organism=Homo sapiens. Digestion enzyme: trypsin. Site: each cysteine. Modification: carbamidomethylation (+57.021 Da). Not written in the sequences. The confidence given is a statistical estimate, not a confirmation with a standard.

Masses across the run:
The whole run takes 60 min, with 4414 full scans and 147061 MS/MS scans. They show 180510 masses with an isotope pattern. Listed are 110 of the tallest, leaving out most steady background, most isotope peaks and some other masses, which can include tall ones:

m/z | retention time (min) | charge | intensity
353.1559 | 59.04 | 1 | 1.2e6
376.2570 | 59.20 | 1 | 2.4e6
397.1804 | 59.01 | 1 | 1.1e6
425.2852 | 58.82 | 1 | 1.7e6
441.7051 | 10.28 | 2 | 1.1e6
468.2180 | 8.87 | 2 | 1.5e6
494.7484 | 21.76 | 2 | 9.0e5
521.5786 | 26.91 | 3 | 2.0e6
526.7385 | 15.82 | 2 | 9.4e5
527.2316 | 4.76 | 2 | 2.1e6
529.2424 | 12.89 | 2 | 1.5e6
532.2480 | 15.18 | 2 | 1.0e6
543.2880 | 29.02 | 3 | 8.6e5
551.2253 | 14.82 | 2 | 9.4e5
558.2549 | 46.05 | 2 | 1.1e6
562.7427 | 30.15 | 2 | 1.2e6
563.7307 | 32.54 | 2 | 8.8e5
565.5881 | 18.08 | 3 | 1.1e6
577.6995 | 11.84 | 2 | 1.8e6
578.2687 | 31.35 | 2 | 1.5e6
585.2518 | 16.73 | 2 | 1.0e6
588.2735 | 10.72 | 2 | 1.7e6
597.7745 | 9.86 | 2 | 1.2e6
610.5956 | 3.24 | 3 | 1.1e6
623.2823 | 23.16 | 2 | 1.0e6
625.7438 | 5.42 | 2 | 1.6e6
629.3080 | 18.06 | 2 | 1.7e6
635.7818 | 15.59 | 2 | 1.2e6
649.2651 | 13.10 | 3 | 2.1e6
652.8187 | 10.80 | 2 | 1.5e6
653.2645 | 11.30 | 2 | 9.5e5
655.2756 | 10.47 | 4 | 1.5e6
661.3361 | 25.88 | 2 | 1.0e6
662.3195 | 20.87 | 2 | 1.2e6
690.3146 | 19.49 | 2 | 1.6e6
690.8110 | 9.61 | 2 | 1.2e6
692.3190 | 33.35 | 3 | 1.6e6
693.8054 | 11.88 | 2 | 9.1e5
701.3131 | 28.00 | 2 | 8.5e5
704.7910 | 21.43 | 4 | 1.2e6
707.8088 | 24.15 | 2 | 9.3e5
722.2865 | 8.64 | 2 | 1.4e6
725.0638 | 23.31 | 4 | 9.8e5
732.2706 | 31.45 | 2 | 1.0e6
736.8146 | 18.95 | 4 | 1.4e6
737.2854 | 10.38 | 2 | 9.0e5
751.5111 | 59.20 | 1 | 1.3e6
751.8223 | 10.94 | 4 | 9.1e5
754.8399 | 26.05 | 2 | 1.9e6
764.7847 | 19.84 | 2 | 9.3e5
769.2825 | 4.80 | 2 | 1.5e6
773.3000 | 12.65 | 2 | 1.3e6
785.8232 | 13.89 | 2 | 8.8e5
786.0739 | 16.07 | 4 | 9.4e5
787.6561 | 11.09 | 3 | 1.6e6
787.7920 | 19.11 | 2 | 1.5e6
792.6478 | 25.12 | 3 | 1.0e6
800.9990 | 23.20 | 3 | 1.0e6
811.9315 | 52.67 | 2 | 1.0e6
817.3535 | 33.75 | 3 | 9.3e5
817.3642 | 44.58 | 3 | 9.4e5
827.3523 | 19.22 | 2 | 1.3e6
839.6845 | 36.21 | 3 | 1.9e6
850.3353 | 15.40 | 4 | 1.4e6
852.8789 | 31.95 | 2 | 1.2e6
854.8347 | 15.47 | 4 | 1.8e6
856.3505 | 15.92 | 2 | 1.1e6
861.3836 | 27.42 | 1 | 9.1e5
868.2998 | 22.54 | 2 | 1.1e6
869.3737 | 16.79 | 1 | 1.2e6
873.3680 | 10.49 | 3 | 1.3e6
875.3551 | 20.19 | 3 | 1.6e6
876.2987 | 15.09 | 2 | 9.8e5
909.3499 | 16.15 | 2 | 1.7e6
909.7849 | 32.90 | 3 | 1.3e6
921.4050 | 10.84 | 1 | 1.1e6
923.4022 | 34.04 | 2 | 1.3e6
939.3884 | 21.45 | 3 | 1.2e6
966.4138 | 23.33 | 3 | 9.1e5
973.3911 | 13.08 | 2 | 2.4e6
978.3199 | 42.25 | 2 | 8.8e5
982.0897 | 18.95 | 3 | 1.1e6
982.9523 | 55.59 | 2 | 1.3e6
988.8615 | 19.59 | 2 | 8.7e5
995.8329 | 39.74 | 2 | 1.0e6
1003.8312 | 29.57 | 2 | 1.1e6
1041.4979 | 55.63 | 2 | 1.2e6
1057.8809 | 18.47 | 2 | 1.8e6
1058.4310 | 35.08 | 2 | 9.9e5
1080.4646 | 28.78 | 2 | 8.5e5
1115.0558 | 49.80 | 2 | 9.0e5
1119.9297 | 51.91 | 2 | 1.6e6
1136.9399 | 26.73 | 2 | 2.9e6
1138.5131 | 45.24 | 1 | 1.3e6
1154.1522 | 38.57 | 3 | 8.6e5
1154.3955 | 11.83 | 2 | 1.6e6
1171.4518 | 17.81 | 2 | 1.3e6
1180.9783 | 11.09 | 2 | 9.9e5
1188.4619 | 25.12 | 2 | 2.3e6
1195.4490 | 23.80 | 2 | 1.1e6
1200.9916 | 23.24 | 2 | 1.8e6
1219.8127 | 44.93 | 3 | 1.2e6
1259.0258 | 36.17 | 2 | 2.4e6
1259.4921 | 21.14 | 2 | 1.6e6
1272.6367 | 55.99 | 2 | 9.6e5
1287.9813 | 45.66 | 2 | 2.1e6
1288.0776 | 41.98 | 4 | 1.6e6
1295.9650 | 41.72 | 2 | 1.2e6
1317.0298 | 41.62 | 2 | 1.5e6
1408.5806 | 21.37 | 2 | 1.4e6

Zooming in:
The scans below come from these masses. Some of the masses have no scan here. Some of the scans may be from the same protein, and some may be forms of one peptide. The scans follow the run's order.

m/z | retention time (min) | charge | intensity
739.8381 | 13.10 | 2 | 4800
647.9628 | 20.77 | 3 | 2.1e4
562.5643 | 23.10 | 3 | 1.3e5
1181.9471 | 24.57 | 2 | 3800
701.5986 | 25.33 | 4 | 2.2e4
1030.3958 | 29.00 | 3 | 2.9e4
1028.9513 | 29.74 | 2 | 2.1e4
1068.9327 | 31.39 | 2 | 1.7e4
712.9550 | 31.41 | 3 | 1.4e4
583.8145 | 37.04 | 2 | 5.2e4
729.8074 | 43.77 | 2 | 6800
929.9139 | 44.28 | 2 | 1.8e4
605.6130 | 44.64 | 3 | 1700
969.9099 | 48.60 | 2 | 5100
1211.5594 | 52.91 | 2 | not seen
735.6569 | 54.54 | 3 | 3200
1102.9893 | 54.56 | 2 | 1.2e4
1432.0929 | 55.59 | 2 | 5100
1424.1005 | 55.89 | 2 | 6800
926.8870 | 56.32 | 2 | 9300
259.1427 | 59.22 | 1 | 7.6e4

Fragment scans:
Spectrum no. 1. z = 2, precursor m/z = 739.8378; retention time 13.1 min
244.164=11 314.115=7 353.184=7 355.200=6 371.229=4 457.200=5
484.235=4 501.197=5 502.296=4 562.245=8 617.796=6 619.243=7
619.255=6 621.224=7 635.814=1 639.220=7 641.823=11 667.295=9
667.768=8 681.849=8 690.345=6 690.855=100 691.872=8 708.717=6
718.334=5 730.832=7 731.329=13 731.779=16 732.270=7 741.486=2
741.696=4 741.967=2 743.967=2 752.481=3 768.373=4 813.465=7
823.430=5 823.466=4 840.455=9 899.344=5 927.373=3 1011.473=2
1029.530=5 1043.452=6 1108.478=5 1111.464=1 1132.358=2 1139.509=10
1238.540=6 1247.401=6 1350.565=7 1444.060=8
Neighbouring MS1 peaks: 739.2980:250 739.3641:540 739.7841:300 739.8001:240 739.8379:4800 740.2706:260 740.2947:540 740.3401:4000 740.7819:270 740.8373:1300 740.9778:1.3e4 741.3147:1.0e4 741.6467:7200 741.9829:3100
Peaks accounted for: {"314.115": "y2 +S(ph)K", "639.220": "y5 +GMH", "1108.478": "y10", "619.255": "y11 2+ +E", "1350.565": "y12 +L", "371.229": "b3 +KLE", "840.455": "b8", "484.235": "y4-H3PO4", "621.224": "y5-H2O", "768.373": "y7-H3PO4", "1139.509": "y11-H3PO4", "667.295": "y12-NH3 2+", "823.430": "b8-NH3", "1011.473": "b10-NH3", "617.796": "b12-H3PO4 2+", "690.855": "p-H3PO4 2+", "730.832": "p-H2O 2+", "731.329": "p-NH3 2+"}
Best match: KLEGGQQVGMHS(ph)K (0.99)

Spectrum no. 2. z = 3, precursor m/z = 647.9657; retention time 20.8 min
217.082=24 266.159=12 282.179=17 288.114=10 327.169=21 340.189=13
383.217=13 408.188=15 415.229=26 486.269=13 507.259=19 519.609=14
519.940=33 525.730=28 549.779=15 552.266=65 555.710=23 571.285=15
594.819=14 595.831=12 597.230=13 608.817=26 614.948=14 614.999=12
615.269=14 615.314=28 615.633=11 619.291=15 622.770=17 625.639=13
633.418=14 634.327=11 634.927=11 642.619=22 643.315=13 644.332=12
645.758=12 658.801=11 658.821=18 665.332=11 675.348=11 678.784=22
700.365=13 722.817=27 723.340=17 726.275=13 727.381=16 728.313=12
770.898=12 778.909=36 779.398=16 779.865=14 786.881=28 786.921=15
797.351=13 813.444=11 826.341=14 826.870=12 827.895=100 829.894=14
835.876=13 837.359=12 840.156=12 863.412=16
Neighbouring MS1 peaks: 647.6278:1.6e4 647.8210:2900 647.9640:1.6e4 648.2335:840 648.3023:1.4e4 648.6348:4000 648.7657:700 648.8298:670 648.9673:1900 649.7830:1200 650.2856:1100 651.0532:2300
Peaks accounted for: {"597.230": "y5", "726.275": "y6 +E", "525.730": "y9 2+ +PQV", "722.817": "y12 2+ +EHK", "827.895": "y14 2+ +PL", "552.266": "y14 3+", "863.412": "y15 2+ +A", "217.082": "b2 +SE", "288.114": "b3 +A", "608.817": "b11 2+", "835.876": "b15 2+", "727.381": "y7-H3PO4", "778.909": "y14-H3PO4 2+", "786.881": "b15-H3PO4 2+", "826.870": "b15-H2O 2+", "615.314": "p-H3PO4 3+", "282.179": "int. APL"}
Best match: SEAPLEHKPQVEASS(ph)PR (0.50); else SEAPLEHKPQVEAS(ph)SPR (0.10)
The peaks do not settle the modification site.

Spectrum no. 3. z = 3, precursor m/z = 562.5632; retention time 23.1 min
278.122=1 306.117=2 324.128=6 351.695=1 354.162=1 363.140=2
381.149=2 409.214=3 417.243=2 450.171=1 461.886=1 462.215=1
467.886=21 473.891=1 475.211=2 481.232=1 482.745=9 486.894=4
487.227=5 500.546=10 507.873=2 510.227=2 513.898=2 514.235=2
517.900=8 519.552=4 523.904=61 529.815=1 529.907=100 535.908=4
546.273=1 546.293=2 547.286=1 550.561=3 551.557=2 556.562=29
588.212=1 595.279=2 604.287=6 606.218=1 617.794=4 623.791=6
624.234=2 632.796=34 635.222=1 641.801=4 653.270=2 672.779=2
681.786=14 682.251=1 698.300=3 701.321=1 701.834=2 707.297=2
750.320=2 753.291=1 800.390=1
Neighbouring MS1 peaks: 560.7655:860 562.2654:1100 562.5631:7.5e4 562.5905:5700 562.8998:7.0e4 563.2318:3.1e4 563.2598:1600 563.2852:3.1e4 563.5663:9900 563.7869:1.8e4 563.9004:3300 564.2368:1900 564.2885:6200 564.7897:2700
Peaks accounted for: {"417.243": "y3 +LER", "546.293": "y4 +E", "351.695": "y5 2+ +R", "409.214": "y6 2+ +D", "482.745": "y7 2+ +F", "653.270": "y10 2+ +S(ph)SS", "681.786": "y11 2+ +G", "750.320": "y12 2+ +H", "500.546": "y12 3+", "519.552": "y13 3+ +G", "324.128": "b3 +EGH", "381.149": "b4 +G", "635.222": "b11 2+", "800.390": "y6-NH3", "604.287": "y10-H3PO4 2+", "632.796": "y11-H3PO4 2+", "672.779": "y11-H2O 2+", "701.321": "y12-H3PO4 2+", "306.117": "b3-H2O", "363.140": "b4-H2O", "450.171": "b5-H3PO4", "624.234": "b7-H3PO4", "707.297": "b13-H3PO4 2+", "529.907": "p-H3PO4 3+", "556.562": "p-H2O 3+"}
Best match: EGHGS(ph)SSFDRELER (0.45); else EGHGSS(ph)SFDRELER (0.30); else EGHGSSS(ph)FDRELER (0.25)
The peaks do not settle the modification site.

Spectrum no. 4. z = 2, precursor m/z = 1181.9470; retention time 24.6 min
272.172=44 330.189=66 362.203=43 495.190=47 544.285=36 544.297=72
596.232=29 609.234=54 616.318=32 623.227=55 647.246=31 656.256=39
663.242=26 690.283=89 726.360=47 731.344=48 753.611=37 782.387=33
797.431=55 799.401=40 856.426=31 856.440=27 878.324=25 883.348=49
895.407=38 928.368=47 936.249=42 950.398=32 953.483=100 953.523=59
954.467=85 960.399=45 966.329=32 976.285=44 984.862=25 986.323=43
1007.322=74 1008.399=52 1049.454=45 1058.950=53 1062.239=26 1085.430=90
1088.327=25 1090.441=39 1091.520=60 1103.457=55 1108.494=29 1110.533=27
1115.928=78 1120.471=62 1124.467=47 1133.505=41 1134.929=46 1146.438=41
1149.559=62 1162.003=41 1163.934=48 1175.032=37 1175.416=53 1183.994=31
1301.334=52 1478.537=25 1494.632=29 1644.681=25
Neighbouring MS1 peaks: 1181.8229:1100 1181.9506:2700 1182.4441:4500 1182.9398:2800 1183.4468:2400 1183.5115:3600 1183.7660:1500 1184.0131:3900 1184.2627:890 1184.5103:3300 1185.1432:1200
Peaks accounted for: {"272.172": "y2 +PR", "544.285": "y5 +SQG", "799.401": "y8 +PSA", "856.426": "y9 +G", "953.483": "y10 +P", "1120.471": "y11 +S(ph)", "690.283": "y14 2+ +GDS", "623.227": "b6", "782.387": "y8-NH3", "1103.457": "y11-NH3", "966.329": "b10-H2O"}
Best match: SDFGSESGGCGDSS(ph)PGPSASQGPR (0.50); else SDFGSESGGCGDS(ph)SPGPSASQGPR (0.20); else S(ph)DFGSESGGCGDSSPGPSASQGPR (0.05); else SDFGSES(ph)GGCGDSSPGPSASQGPR (0.05)
The peaks do not settle the modification site.

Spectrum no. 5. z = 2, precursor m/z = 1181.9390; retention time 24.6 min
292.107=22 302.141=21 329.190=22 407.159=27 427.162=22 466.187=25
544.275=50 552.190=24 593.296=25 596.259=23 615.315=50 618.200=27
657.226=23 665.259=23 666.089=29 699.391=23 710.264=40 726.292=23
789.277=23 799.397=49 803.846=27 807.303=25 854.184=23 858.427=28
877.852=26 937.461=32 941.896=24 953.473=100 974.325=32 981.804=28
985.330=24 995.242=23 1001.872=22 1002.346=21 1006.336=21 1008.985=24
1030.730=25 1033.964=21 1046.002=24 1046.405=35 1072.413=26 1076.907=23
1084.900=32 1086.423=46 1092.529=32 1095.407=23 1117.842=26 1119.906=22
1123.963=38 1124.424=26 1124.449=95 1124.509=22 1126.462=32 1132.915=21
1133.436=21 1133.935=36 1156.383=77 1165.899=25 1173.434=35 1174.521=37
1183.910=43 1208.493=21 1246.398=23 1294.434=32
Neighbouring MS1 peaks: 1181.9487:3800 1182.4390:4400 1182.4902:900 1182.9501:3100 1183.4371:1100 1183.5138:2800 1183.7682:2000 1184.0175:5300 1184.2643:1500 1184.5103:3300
Peaks accounted for: {"329.190": "y3 +GPR", "544.275": "y5 +SQ", "615.315": "y6 +A", "799.397": "y8 +PS", "953.473": "y10 +PG", "407.159": "b4", "710.264": "b7 +SES", "1156.383": "b12", "1072.413": "y22-NH3 2+", "1173.434": "p-NH3 2+"}
Best match: SDFGSESGGCGDSS(ph)PGPSASQGPR (0.70); else SDFGSESGGCGDS(ph)SPGPSASQGPR (0.10)
The peaks do not settle the modification site.

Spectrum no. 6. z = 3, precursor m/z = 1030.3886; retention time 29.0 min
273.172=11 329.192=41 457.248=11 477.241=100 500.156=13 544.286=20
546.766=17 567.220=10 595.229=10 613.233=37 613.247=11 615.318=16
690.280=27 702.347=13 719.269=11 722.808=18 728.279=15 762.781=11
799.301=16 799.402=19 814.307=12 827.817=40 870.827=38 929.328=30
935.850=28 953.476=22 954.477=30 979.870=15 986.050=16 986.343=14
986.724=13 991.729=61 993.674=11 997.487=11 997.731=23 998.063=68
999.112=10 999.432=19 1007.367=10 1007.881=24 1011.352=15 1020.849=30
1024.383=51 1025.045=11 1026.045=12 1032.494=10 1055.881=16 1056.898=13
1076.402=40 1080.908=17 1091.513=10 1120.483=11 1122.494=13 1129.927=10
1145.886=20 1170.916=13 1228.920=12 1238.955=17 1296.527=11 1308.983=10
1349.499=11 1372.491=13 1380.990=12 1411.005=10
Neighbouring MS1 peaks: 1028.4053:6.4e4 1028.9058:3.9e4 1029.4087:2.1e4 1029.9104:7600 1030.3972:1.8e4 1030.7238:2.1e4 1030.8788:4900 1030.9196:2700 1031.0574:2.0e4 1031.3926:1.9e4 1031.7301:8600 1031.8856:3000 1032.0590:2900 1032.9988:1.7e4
Peaks accounted for: {"329.192": "y3 +GPR", "457.248": "y4 +Q", "544.286": "y5 +S", "615.318": "y6 +A", "702.347": "y7 +S", "799.402": "y8 +P", "953.476": "y10 +PG", "477.241": "y10 2+", "1120.483": "y11 +S(ph)", "690.280": "y14 2+ +GDS", "870.827": "y18 2+", "1007.367": "y21 2+ +GSE", "1080.908": "y22 2+ +F", "1238.955": "y25 2+ +NSD", "500.156": "b4", "613.233": "b5 +I", "814.307": "b7 +NS", "929.328": "b8 +D", "1076.402": "b9 +F", "567.220": "b10 2+ +G", "1349.499": "b12 +SE", "1145.886": "b22 2+", "1380.990": "b27 2+", "1129.927": "y23-NH3 2+", "595.229": "b5-H2O", "1228.920": "b24-H2O 2+", "1372.491": "b27-NH3 2+", "997.731": "p-H3PO4 3+", "1024.383": "p-H2O 3+", "998.063": "p-H3PO4 3+ isotope"}
Best match: HCDSINSDFGSESGGCGDSS(ph)PGPSASQGPR (0.80); else HCDSINSDFGSESGGCGDS(ph)SPGPSASQGPR (0.10)
The peaks do not settle the modification site.

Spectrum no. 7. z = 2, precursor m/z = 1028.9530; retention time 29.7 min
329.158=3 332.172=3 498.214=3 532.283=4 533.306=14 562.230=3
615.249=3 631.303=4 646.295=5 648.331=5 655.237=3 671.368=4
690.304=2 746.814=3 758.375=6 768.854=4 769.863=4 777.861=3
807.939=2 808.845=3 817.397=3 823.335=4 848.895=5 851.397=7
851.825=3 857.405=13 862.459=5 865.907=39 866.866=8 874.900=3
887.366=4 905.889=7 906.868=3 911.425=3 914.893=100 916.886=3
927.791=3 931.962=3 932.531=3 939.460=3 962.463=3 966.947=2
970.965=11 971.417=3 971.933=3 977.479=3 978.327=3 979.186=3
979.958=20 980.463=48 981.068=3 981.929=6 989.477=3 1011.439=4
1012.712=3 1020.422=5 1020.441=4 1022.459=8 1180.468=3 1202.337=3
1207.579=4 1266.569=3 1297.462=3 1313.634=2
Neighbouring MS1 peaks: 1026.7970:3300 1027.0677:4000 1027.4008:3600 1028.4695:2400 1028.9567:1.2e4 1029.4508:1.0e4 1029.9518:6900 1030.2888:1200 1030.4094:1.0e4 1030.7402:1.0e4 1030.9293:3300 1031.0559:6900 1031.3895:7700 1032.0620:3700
Peaks accounted for: {"533.306": "y5", "648.331": "y6 +D", "862.459": "y8 +LT", "977.479": "y9 +D", "914.893": "y16 2+", "631.303": "y6-NH3", "768.854": "y14-H3PO4 2+", "808.845": "y14-H2O 2+", "817.397": "y15-H3PO4 2+", "865.907": "y16-H3PO4 2+", "905.889": "y16-H2O 2+", "979.958": "p-H3PO4 2+", "1020.441": "p-NH3 2+", "332.172": "int. PPH"}
Best match: VEPPHSS(ph)HEDLTDGLSTR (0.45); else VEPPHS(ph)SHEDLTDGLSTR (0.40)
The peaks do not settle the modification site.

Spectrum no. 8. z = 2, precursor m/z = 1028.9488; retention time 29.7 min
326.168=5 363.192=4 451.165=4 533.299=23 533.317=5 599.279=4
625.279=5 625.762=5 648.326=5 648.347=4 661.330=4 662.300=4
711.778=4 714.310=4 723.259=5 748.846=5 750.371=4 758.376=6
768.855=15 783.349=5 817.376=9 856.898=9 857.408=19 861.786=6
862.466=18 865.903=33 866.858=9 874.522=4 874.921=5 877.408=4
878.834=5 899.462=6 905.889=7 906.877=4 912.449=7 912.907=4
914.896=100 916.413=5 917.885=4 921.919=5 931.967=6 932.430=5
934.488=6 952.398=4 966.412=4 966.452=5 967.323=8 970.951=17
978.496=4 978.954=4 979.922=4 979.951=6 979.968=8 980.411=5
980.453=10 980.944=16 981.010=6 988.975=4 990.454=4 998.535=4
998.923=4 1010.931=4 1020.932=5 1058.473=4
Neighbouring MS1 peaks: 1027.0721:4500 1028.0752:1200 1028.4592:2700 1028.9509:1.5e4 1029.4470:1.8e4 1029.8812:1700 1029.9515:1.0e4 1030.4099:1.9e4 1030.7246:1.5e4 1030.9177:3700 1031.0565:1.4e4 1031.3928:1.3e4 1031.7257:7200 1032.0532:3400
Peaks accounted for: {"363.192": "y3 +STR", "533.299": "y5 +GL", "648.326": "y6 +D", "862.466": "y8 +LT", "914.896": "y16 2+", "326.168": "b3 +VEP", "768.855": "y14-H3PO4 2+", "817.376": "y15-H3PO4 2+", "865.903": "y16-H3PO4 2+", "905.889": "y16-H2O 2+", "979.968": "p-H3PO4 2+", "723.259": "int. PPHSS(ph)H"}
Best match: VEPPHSS(ph)HEDLTDGLSTR (0.45); else VEPPHS(ph)SHEDLTDGLSTR (0.40)
The peaks do not settle the modification site.

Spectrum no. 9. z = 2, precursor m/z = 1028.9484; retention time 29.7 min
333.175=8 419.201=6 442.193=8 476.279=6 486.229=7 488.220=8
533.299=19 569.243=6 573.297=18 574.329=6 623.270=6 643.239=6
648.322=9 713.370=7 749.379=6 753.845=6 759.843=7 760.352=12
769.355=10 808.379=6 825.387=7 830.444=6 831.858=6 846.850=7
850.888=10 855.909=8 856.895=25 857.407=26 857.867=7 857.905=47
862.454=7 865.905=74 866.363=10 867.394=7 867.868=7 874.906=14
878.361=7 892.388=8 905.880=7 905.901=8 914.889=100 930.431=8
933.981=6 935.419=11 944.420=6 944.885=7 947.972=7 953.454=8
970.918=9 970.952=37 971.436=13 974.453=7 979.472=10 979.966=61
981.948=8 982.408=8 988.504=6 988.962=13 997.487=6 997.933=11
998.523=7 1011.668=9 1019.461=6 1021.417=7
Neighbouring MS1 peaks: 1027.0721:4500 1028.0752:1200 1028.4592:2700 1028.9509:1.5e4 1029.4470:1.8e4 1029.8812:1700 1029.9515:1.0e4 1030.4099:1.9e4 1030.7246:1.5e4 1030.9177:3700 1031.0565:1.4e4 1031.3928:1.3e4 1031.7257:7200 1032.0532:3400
Peaks accounted for: {"476.279": "y4", "533.299": "y5 +G", "648.322": "y6 +D", "749.379": "y7 +T", "862.454": "y8 +L", "866.363": "y15 2+", "914.889": "y16 2+ +P", "865.905": "y16-H3PO4 2+", "905.880": "y16-H2O 2+", "419.201": "int. PPHS"}
Best match: VEPPHSS(ph)HEDLTDGLSTR (0.45); else VEPPHS(ph)SHEDLTDGLSTR (0.45)
The peaks do not settle the modification site.

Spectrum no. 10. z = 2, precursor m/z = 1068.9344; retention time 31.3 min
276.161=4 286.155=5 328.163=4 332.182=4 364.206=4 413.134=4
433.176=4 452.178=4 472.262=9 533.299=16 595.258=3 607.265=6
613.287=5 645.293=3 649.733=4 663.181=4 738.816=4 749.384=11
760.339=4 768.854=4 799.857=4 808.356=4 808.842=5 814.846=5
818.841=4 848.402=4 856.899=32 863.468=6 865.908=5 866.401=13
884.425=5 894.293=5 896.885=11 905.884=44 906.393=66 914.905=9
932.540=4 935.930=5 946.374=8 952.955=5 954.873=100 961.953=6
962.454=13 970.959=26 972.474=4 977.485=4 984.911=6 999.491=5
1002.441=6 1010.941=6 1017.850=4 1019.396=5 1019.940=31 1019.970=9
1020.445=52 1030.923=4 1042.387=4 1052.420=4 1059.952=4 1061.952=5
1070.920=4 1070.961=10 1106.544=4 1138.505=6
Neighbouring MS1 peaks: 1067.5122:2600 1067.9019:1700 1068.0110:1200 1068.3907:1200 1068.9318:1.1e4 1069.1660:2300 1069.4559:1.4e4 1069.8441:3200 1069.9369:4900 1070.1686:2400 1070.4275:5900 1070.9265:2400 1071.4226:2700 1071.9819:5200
Peaks accounted for: {"533.299": "y5", "749.384": "y7 +TD", "977.485": "y9 +DL", "1106.544": "y10 +E", "954.873": "y16 2+", "1019.396": "y17 2+ +E", "894.293": "b7", "613.287": "y11-H2O 2+", "808.842": "y14-H3PO4 2+", "905.884": "y16-H3PO4 2+", "946.374": "y16-NH3 2+", "1019.940": "p-H3PO4 2+", "906.393": "y16-H3PO4 2+ isotope", "1020.445": "p-H3PO4 2+ isotope"}
Best match: VEPPHS(ph)S(ph)HEDLTDGLSTR (0.90)

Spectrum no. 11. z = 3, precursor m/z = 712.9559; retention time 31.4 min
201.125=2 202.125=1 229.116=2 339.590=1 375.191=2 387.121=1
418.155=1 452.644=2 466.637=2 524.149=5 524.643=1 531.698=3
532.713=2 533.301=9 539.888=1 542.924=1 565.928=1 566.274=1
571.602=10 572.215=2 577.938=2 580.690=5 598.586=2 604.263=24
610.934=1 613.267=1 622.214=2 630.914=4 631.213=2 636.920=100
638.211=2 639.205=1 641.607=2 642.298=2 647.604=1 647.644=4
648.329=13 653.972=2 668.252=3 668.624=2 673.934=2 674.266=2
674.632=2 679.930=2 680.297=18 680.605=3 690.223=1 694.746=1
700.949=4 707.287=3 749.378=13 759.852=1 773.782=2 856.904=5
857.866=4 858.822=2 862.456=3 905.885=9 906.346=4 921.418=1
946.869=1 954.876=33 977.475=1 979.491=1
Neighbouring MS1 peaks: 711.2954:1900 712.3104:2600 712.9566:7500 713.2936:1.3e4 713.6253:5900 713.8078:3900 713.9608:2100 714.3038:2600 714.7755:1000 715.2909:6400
The same neutral mass as scan 10, at another charge and at about the same time. The peaks in common include scan 10's y5, y7, y9 and y16 2+.
Peaks accounted for: {"533.301": "y5", "648.329": "y6 +D", "749.378": "y7 +T", "375.191": "y7 2+", "862.456": "y8 +L", "977.475": "y9 +D", "906.346": "y15 2+", "954.876": "y16 2+ +P", "636.920": "y16 3+", "679.930": "y17 3+ +E", "229.116": "b2 +VE", "580.690": "b9 2+", "638.211": "b10 2+ +D", "694.746": "b11 2+ +L", "905.885": "y16-H3PO4 2+", "531.698": "b9-H3PO4 2+", "201.125": "a2", "680.297": "p-H3PO4 3+", "707.287": "p-NH3 3+"}
Best match: VEPPHS(ph)S(ph)HEDLTDGLSTR (0.90)

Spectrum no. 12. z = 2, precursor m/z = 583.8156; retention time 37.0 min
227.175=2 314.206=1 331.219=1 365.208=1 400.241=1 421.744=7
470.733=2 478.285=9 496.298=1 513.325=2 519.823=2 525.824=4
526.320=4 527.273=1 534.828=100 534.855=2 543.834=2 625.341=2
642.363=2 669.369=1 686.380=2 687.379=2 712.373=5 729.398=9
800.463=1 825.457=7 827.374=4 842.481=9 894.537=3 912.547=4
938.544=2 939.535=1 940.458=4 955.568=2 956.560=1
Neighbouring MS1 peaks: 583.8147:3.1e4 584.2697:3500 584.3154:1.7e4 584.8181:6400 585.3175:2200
Peaks accounted for: {"331.219": "y2 +RR", "827.374": "y6", "940.458": "y7 +L", "470.733": "y7 2+", "527.273": "y8 2+ +L", "227.175": "b2 +IL", "400.241": "y3-H3PO4", "513.325": "y4-H3PO4", "642.363": "y5-H3PO4", "729.398": "y6-H3PO4", "842.481": "y7-H3PO4", "421.744": "y7-H3PO4 2+", "955.568": "y8-H3PO4", "478.285": "y8-H3PO4 2+", "894.537": "b8-H3PO4", "534.828": "p-H3PO4 2+", "314.206": "int. LLS"}
Best match: ILLSELS(ph)RR (0.98)

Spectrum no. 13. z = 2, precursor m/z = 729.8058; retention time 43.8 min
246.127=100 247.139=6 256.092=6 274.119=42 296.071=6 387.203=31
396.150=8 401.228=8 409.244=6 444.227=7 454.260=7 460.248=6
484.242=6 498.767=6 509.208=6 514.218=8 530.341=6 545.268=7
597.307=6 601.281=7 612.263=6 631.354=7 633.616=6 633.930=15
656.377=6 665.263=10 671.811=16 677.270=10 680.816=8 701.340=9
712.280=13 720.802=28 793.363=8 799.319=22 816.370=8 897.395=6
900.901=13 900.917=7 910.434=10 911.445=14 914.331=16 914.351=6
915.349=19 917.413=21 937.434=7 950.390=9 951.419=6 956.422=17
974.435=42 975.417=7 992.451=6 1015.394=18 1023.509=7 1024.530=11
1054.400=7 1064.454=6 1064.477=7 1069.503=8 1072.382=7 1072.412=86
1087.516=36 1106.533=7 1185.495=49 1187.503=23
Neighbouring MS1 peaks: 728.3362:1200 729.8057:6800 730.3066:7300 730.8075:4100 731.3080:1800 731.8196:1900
Peaks accounted for: {"396.150": "y3 +PS(ph)L", "712.280": "y5 +CR", "799.319": "y6 +S", "914.351": "y7 +D", "1015.394": "y8 +T", "1072.412": "y9 +G", "1185.495": "y10 +L", "274.119": "b2 +CL", "387.203": "b3 +L", "444.227": "b4 +G", "545.268": "b5 +T", "701.340": "y6-H3PO4", "816.370": "y7-H3PO4", "917.413": "y8-H3PO4", "974.435": "y9-H3PO4", "1054.400": "y9-H2O", "1087.516": "y10-H3PO4", "246.127": "a2", "680.816": "p-H3PO4 2+", "720.802": "p-H2O 2+"}
Best match: CLLGTDSCRPS(ph)L (0.95)

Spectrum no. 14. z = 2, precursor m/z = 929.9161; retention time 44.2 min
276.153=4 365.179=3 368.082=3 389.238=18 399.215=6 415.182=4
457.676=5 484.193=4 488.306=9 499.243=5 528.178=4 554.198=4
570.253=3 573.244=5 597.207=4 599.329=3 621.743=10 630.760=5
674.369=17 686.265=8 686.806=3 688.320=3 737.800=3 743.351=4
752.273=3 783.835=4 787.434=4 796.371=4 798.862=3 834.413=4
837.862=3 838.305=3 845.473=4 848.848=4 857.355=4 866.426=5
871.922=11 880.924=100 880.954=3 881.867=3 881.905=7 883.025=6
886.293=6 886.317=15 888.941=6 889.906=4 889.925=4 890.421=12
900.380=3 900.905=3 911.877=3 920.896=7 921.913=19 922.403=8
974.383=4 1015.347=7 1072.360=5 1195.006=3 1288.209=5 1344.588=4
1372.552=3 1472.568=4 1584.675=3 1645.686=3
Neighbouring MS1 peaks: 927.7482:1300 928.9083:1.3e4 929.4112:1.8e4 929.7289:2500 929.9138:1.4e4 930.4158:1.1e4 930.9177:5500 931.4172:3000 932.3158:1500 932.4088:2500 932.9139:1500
Peaks accounted for: {"276.153": "y2 +EK", "389.238": "y3 +L", "488.306": "y4 +V", "674.369": "y6 +GE", "597.207": "b4", "886.317": "b7 +SSD", "1015.347": "b8 +E", "1072.360": "b9 +G", "621.743": "b11 2+ +IG", "686.265": "b12 2+ +E", "599.329": "y5-H2O", "499.243": "b4-H3PO4", "974.383": "b9-H3PO4", "528.178": "b9-NH3 2+", "686.806": "b13-H3PO4 2+", "743.351": "b14-H3PO4 2+", "783.835": "b14-NH3 2+", "880.924": "p-H3PO4 2+", "920.896": "p-H2O 2+", "415.182": "int. DEGI"}
Best match: RS(ph)SWSSDEGIGEVLEK (0.45); else RSS(ph)WSSDEGIGEVLEK (0.40); else RSSWSS(ph)DEGIGEVLEK (0.05); else RSSWS(ph)SDEGIGEVLEK (0.05)
The peaks do not settle the modification site.

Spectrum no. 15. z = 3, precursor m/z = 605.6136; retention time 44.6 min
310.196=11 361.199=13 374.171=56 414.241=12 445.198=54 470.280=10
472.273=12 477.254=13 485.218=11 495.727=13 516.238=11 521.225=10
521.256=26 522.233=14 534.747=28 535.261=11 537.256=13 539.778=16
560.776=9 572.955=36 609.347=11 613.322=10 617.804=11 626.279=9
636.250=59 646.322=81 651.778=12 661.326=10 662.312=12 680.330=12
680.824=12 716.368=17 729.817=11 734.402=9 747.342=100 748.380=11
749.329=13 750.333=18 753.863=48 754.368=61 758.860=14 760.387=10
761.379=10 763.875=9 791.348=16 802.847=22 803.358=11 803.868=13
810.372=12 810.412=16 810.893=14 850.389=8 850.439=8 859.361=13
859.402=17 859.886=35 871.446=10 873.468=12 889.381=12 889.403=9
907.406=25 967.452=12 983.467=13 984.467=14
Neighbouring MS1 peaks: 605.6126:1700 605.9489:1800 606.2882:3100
Peaks accounted for: {"535.261": "y4", "747.342": "y6 +PD", "374.171": "y6 2+", "983.467": "y8 +HV", "560.776": "y9 2+ +H", "802.847": "y13 2+", "859.402": "y14 2+ +I", "485.218": "b8 2+", "534.747": "b9 2+ +V", "680.330": "y12-H3PO4 2+", "753.863": "y13-H3PO4 2+", "810.412": "y14-H3PO4 2+", "850.389": "y14-H2O 2+", "734.402": "b7-H3PO4", "871.446": "b8-H3PO4", "572.955": "p-H3PO4 3+", "754.368": "y13-H3PO4 2+ isotope", "984.467": "y8 isotope"}
Best match: PIFGS(ph)LHHVPDLSCR (0.99)

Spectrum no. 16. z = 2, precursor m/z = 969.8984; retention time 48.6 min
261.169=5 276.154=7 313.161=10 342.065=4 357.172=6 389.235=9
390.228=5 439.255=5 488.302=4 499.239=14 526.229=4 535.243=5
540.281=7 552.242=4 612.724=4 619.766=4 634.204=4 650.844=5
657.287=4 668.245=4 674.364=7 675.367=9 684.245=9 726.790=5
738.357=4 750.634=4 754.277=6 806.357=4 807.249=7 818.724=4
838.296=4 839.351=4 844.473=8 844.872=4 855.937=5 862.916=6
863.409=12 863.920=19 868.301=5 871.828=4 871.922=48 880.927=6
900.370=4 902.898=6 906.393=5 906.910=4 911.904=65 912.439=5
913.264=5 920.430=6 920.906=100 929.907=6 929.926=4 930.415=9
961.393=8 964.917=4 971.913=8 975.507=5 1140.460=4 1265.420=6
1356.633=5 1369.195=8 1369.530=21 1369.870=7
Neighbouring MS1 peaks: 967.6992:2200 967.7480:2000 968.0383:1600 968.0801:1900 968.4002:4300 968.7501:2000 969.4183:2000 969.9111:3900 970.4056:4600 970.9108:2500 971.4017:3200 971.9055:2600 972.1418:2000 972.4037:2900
Peaks accounted for: {"276.154": "y2 +EK", "389.235": "y3 +L", "488.302": "y4 +V", "674.364": "y6 +GE", "844.473": "y8 +GI", "684.245": "b5", "1265.420": "b10", "619.766": "y11-NH3 2+", "313.161": "b3-H3PO4", "499.239": "b4-H3PO4", "868.301": "b7-H3PO4", "612.724": "b11-H3PO4 2+", "726.790": "b13-H3PO4 2+", "920.906": "p-H3PO4 2+", "961.393": "p-NH3 2+", "357.172": "int. EGIG"}
Best match: RSS(ph)WSS(ph)DEGIGEVLEK (0.55); else RS(ph)SWSS(ph)DEGIGEVLEK (0.35)
The peaks do not settle the modification site.

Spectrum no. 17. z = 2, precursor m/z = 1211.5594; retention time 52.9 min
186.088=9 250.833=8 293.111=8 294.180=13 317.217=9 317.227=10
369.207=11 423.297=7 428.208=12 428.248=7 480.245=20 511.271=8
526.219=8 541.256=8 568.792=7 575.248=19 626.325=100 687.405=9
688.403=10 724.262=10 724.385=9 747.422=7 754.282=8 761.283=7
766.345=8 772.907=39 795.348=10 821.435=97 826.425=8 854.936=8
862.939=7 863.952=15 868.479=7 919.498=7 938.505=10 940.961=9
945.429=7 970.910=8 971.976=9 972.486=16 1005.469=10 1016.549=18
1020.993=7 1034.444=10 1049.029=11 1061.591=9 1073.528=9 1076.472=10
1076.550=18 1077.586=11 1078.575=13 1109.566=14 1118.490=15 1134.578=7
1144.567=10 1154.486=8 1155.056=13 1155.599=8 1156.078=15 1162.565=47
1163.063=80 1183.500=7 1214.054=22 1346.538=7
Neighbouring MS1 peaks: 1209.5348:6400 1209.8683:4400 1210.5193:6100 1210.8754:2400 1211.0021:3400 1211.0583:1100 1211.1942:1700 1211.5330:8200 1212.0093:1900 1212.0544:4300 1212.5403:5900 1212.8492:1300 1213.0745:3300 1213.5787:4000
Peaks accounted for: {"317.217": "y3 +GLK", "687.405": "y6 +ELQ", "1076.550": "y9 +PYE", "1346.538": "b12", "428.248": "y4-NH3", "575.248": "b6-H3PO4", "1034.444": "b10-H3PO4", "1162.565": "p-H3PO4 2+", "1163.063": "p-H3PO4 2+ isotope"}
Best match: S(ph)AAFSESEKDTLPYEELQGLK (0.70)

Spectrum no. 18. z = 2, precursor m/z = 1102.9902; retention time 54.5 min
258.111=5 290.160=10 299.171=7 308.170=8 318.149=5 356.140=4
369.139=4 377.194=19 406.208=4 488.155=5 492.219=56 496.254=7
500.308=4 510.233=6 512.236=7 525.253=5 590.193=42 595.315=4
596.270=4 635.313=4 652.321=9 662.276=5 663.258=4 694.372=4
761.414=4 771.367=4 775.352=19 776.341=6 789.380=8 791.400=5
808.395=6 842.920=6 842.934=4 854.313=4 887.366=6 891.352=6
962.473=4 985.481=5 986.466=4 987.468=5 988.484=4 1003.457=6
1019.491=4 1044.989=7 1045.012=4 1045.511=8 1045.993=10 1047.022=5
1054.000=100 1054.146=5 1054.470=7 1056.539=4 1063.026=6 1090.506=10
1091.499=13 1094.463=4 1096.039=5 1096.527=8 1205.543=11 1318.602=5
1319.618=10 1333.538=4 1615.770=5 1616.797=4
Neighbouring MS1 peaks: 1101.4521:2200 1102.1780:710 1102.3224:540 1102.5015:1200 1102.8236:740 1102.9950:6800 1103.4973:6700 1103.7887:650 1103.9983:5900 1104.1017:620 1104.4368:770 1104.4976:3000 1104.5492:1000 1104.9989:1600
Peaks accounted for: {"662.276": "y5", "775.352": "y6 +L", "1003.457": "y8 +LD", "1090.506": "y9 +S", "1205.543": "y10 +D", "1318.602": "y11 +L", "1615.770": "y14 +PSI", "808.395": "y14 2+", "308.170": "b3 +HAV", "590.193": "b5 +S(ph)D", "887.366": "b8 +PSI", "985.481": "y18-H3PO4 2+", "290.160": "b3-H2O", "377.194": "b4-H3PO4", "492.219": "b5-H3PO4", "789.380": "b8-H3PO4", "1054.000": "p-H3PO4 2+", "1094.463": "p-NH3 2+"}
Best match: HAVS(ph)DPSILDSLDLNEDER (0.99)

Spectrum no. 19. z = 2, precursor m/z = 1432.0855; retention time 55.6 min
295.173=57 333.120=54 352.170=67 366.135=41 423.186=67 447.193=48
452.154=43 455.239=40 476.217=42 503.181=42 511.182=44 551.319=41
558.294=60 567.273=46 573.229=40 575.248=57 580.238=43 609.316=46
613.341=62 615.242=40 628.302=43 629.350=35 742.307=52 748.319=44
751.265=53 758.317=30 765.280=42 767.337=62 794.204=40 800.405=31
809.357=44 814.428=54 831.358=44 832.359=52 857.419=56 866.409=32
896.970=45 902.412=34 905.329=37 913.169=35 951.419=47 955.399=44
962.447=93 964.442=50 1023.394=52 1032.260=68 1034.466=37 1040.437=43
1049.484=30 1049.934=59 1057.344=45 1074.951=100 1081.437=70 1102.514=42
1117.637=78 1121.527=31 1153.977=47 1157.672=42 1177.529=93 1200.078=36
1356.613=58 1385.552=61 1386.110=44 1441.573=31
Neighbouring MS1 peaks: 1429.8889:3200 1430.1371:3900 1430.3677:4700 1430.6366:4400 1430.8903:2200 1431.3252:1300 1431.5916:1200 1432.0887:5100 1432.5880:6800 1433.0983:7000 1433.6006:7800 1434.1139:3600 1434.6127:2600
Peaks accounted for: {"962.447": "y8", "1049.484": "y9 +S", "1177.529": "y11 +GA", "902.412": "b9", "1102.514": "b11 +EA", "857.419": "y7-H2O", "1441.573": "y13-H2O", "832.359": "y16-H3PO4 2+", "1023.394": "y19-NH3 2+", "1074.951": "y21-H3PO4 2+"}
Best match: GM(ox)EGLISPTEAMGNS(ph)N(deam)GASSSCPGWLR (0.50); else GM(ox)EGLISPTEAMGN(deam)S(ph)NGASSSCPGWLR (0.05)

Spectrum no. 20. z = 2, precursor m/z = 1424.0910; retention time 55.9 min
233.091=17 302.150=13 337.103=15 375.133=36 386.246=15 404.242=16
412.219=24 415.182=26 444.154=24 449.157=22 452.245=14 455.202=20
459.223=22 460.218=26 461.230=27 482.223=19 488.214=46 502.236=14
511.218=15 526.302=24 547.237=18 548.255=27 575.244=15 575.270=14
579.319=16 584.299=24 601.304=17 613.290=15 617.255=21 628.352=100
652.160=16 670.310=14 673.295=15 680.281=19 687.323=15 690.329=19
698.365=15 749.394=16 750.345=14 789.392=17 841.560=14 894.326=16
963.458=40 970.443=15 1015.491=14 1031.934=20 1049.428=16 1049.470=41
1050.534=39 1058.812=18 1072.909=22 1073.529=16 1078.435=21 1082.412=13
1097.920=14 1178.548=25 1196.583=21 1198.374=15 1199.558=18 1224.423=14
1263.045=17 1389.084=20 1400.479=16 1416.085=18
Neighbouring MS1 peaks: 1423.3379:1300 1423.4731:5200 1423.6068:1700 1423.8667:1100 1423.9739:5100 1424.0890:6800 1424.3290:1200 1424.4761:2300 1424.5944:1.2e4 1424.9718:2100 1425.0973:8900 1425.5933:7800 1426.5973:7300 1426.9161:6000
Peaks accounted for: {"628.352": "y5", "1049.470": "y9", "375.133": "b4", "488.214": "b5 +L", "601.304": "b6 +I", "1015.491": "b10", "670.310": "b7-H2O", "1199.558": "b12-H2O", "460.218": "a5", "415.182": "int. SPTE"}
Best match: GMEGLISPTEAMGNS(ph)N(deam)GASSSCPGWLR (0.20); else GMEGLISPTEAMGNS(ph)NGASSSCPGWLR via the M+1 peak (0.10); else GMEGLIS(ph)PTEAMGNSNGASSSCPGWLR via the M+1 peak (0.10); else GMEGLISPTEAMGN(deam)S(ph)NGASSSCPGWLR (0.05)

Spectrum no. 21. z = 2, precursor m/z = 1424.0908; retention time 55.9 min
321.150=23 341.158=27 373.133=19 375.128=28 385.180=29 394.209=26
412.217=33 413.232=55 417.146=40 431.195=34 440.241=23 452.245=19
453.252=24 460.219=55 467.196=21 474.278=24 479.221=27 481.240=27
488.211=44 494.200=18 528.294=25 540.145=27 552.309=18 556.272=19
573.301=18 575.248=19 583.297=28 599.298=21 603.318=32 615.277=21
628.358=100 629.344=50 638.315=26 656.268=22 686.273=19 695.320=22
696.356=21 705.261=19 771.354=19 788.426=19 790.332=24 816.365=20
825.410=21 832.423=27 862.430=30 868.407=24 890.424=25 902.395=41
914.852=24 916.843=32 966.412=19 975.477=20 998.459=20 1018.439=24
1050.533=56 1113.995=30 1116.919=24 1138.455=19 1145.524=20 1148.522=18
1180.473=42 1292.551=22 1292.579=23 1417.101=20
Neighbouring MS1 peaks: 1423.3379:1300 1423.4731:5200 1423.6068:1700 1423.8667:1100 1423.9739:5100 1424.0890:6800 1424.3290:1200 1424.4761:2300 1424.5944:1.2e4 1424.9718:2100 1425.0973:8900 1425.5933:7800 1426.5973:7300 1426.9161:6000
Peaks accounted for: {"474.278": "y3 +WLR", "628.358": "y5 +PG", "375.128": "b4", "488.211": "b5 +L", "771.354": "y6-NH3", "583.297": "b6-H2O", "868.407": "b9-H2O", "460.219": "a5"}
Best match: GMEGLISPTEAMGNSNGASS(ph)SCPGWLR via the M+1 peak (0.10); else GMEGLISPTEAMGNSNGASSS(ph)CPGWLR via the M+1 peak (0.05); else GMEGLISPTEAMGNS(ph)N(deam)GASSSCPGWLR (0.05); else GMEGLISPTEAMGNSNGAS(ph)SSCPGWLR via the M+1 peak (0.05)

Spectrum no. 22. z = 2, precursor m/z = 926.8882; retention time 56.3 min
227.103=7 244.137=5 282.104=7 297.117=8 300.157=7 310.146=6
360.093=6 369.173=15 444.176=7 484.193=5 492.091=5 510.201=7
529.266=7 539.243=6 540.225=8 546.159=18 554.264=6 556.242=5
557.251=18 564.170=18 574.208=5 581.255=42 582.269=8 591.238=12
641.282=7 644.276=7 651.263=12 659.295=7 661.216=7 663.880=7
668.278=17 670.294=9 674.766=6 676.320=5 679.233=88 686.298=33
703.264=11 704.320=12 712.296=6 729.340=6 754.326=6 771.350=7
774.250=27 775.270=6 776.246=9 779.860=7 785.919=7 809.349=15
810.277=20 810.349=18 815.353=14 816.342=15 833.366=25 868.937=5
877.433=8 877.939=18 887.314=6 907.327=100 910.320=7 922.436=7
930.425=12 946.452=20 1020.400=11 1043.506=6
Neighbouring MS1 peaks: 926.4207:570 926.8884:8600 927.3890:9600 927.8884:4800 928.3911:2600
Peaks accounted for: {"300.157": "y3 +PSP", "679.233": "y6 +PDS(ph)", "810.277": "y7 +M", "907.327": "y8 +P", "1020.400": "y9 +I", "557.251": "b5", "686.298": "b6 +E", "833.366": "b7 +F", "946.452": "b8 +I", "1043.506": "b9 +P", "369.173": "y4-H3PO4", "564.170": "y5-H2O", "581.255": "y6-H3PO4", "661.216": "y6-H2O", "712.296": "y7-H3PO4", "809.349": "y8-H3PO4", "922.436": "y9-H3PO4", "539.243": "b5-H2O", "540.225": "b5-NH3", "815.353": "b7-H2O", "816.342": "b7-NH3", "444.176": "int. ENAE"}
Best match: ELENAEFIPMPDS(ph)PSP (0.95)

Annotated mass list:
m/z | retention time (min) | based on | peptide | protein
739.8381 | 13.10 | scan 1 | KLEGGQQVGMHS(ph)K | NEK9
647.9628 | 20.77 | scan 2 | SEAPLEHKPQVEASS(ph)PR (uncertain) | NEK9, if the peptide is right
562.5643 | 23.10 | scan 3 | EGHGS(ph)SSFDRELER (site uncertain) | PRPF38B
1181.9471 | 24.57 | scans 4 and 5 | SDFGSESGGCGDSS(ph)PGPSASQGPR (uncertain) | NEK9, if the peptide is right
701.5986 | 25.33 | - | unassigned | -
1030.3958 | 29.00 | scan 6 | HCDSINSDFGSESGGCGDSS(ph)PGPSASQGPR (site uncertain) | NEK9
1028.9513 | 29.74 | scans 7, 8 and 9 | VEPPHSS(ph)HEDLTDGLSTR (site uncertain) | TMEM94
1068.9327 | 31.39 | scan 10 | VEPPHS(ph)S(ph)HEDLTDGLSTR | TMEM94
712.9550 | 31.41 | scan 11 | VEPPHS(ph)S(ph)HEDLTDGLSTR | TMEM94
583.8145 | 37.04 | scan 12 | ILLSELS(ph)RR | EIF2S1
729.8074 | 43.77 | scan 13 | CLLGTDSCRPS(ph)L | NEK9
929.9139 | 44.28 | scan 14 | RS(ph)SWSSDEGIGEVLEK (site uncertain) | TMEM94
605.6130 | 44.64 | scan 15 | PIFGS(ph)LHHVPDLSCR | NEK9
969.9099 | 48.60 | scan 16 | RSS(ph)WSS(ph)DEGIGEVLEK (site uncertain) | TMEM94
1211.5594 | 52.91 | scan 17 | S(ph)AAFSESEKDTLPYEELQGLK (uncertain) | NEK9, if the peptide is right
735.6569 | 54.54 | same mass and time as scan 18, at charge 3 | HAVS(ph)DPSILDSLDLNEDER | EIF2S1
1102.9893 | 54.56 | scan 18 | HAVS(ph)DPSILDSLDLNEDER | EIF2S1
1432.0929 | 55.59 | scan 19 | GM(ox)EGLISPTEAMGNS(ph)N(deam)GASSSCPGWLR (only a guess) | NEK9, if the peptide is right
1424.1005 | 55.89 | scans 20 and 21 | GMEGLISPTEAMGNS(ph)N(deam)GASSSCPGWLR (only a guess) | NEK9, if the peptide is right
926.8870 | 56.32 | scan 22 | ELENAEFIPMPDS(ph)PSP | NEK9
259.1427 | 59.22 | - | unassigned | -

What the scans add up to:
- Scans 1, 4, 6, 13, 15 and 22: 6 peptides of Serine/threonine-protein kinase Nek9 (NEK9, Q8TD19). These scans cover residues 10-39, 702-716, 815-830, 933-945 and 968-979 of its 979 residues. Scans 2, 5, 17, 19, 20 and 21 may belong here too.
- Scans 7, 8, 9, 10, 11, 14 and 16: 2 peptides of Transmembrane protein 94 (TMEM94, Q12767). These scans cover residues 439-456 and 796-811 of its 1356 residues.
- Scans 12 and 18: 2 peptides of Eukaryotic translation initiation factor 2 subunit 1 (EIF2S1, P05198). These scans cover residues 46-54 and 155-173 of its 315 residues.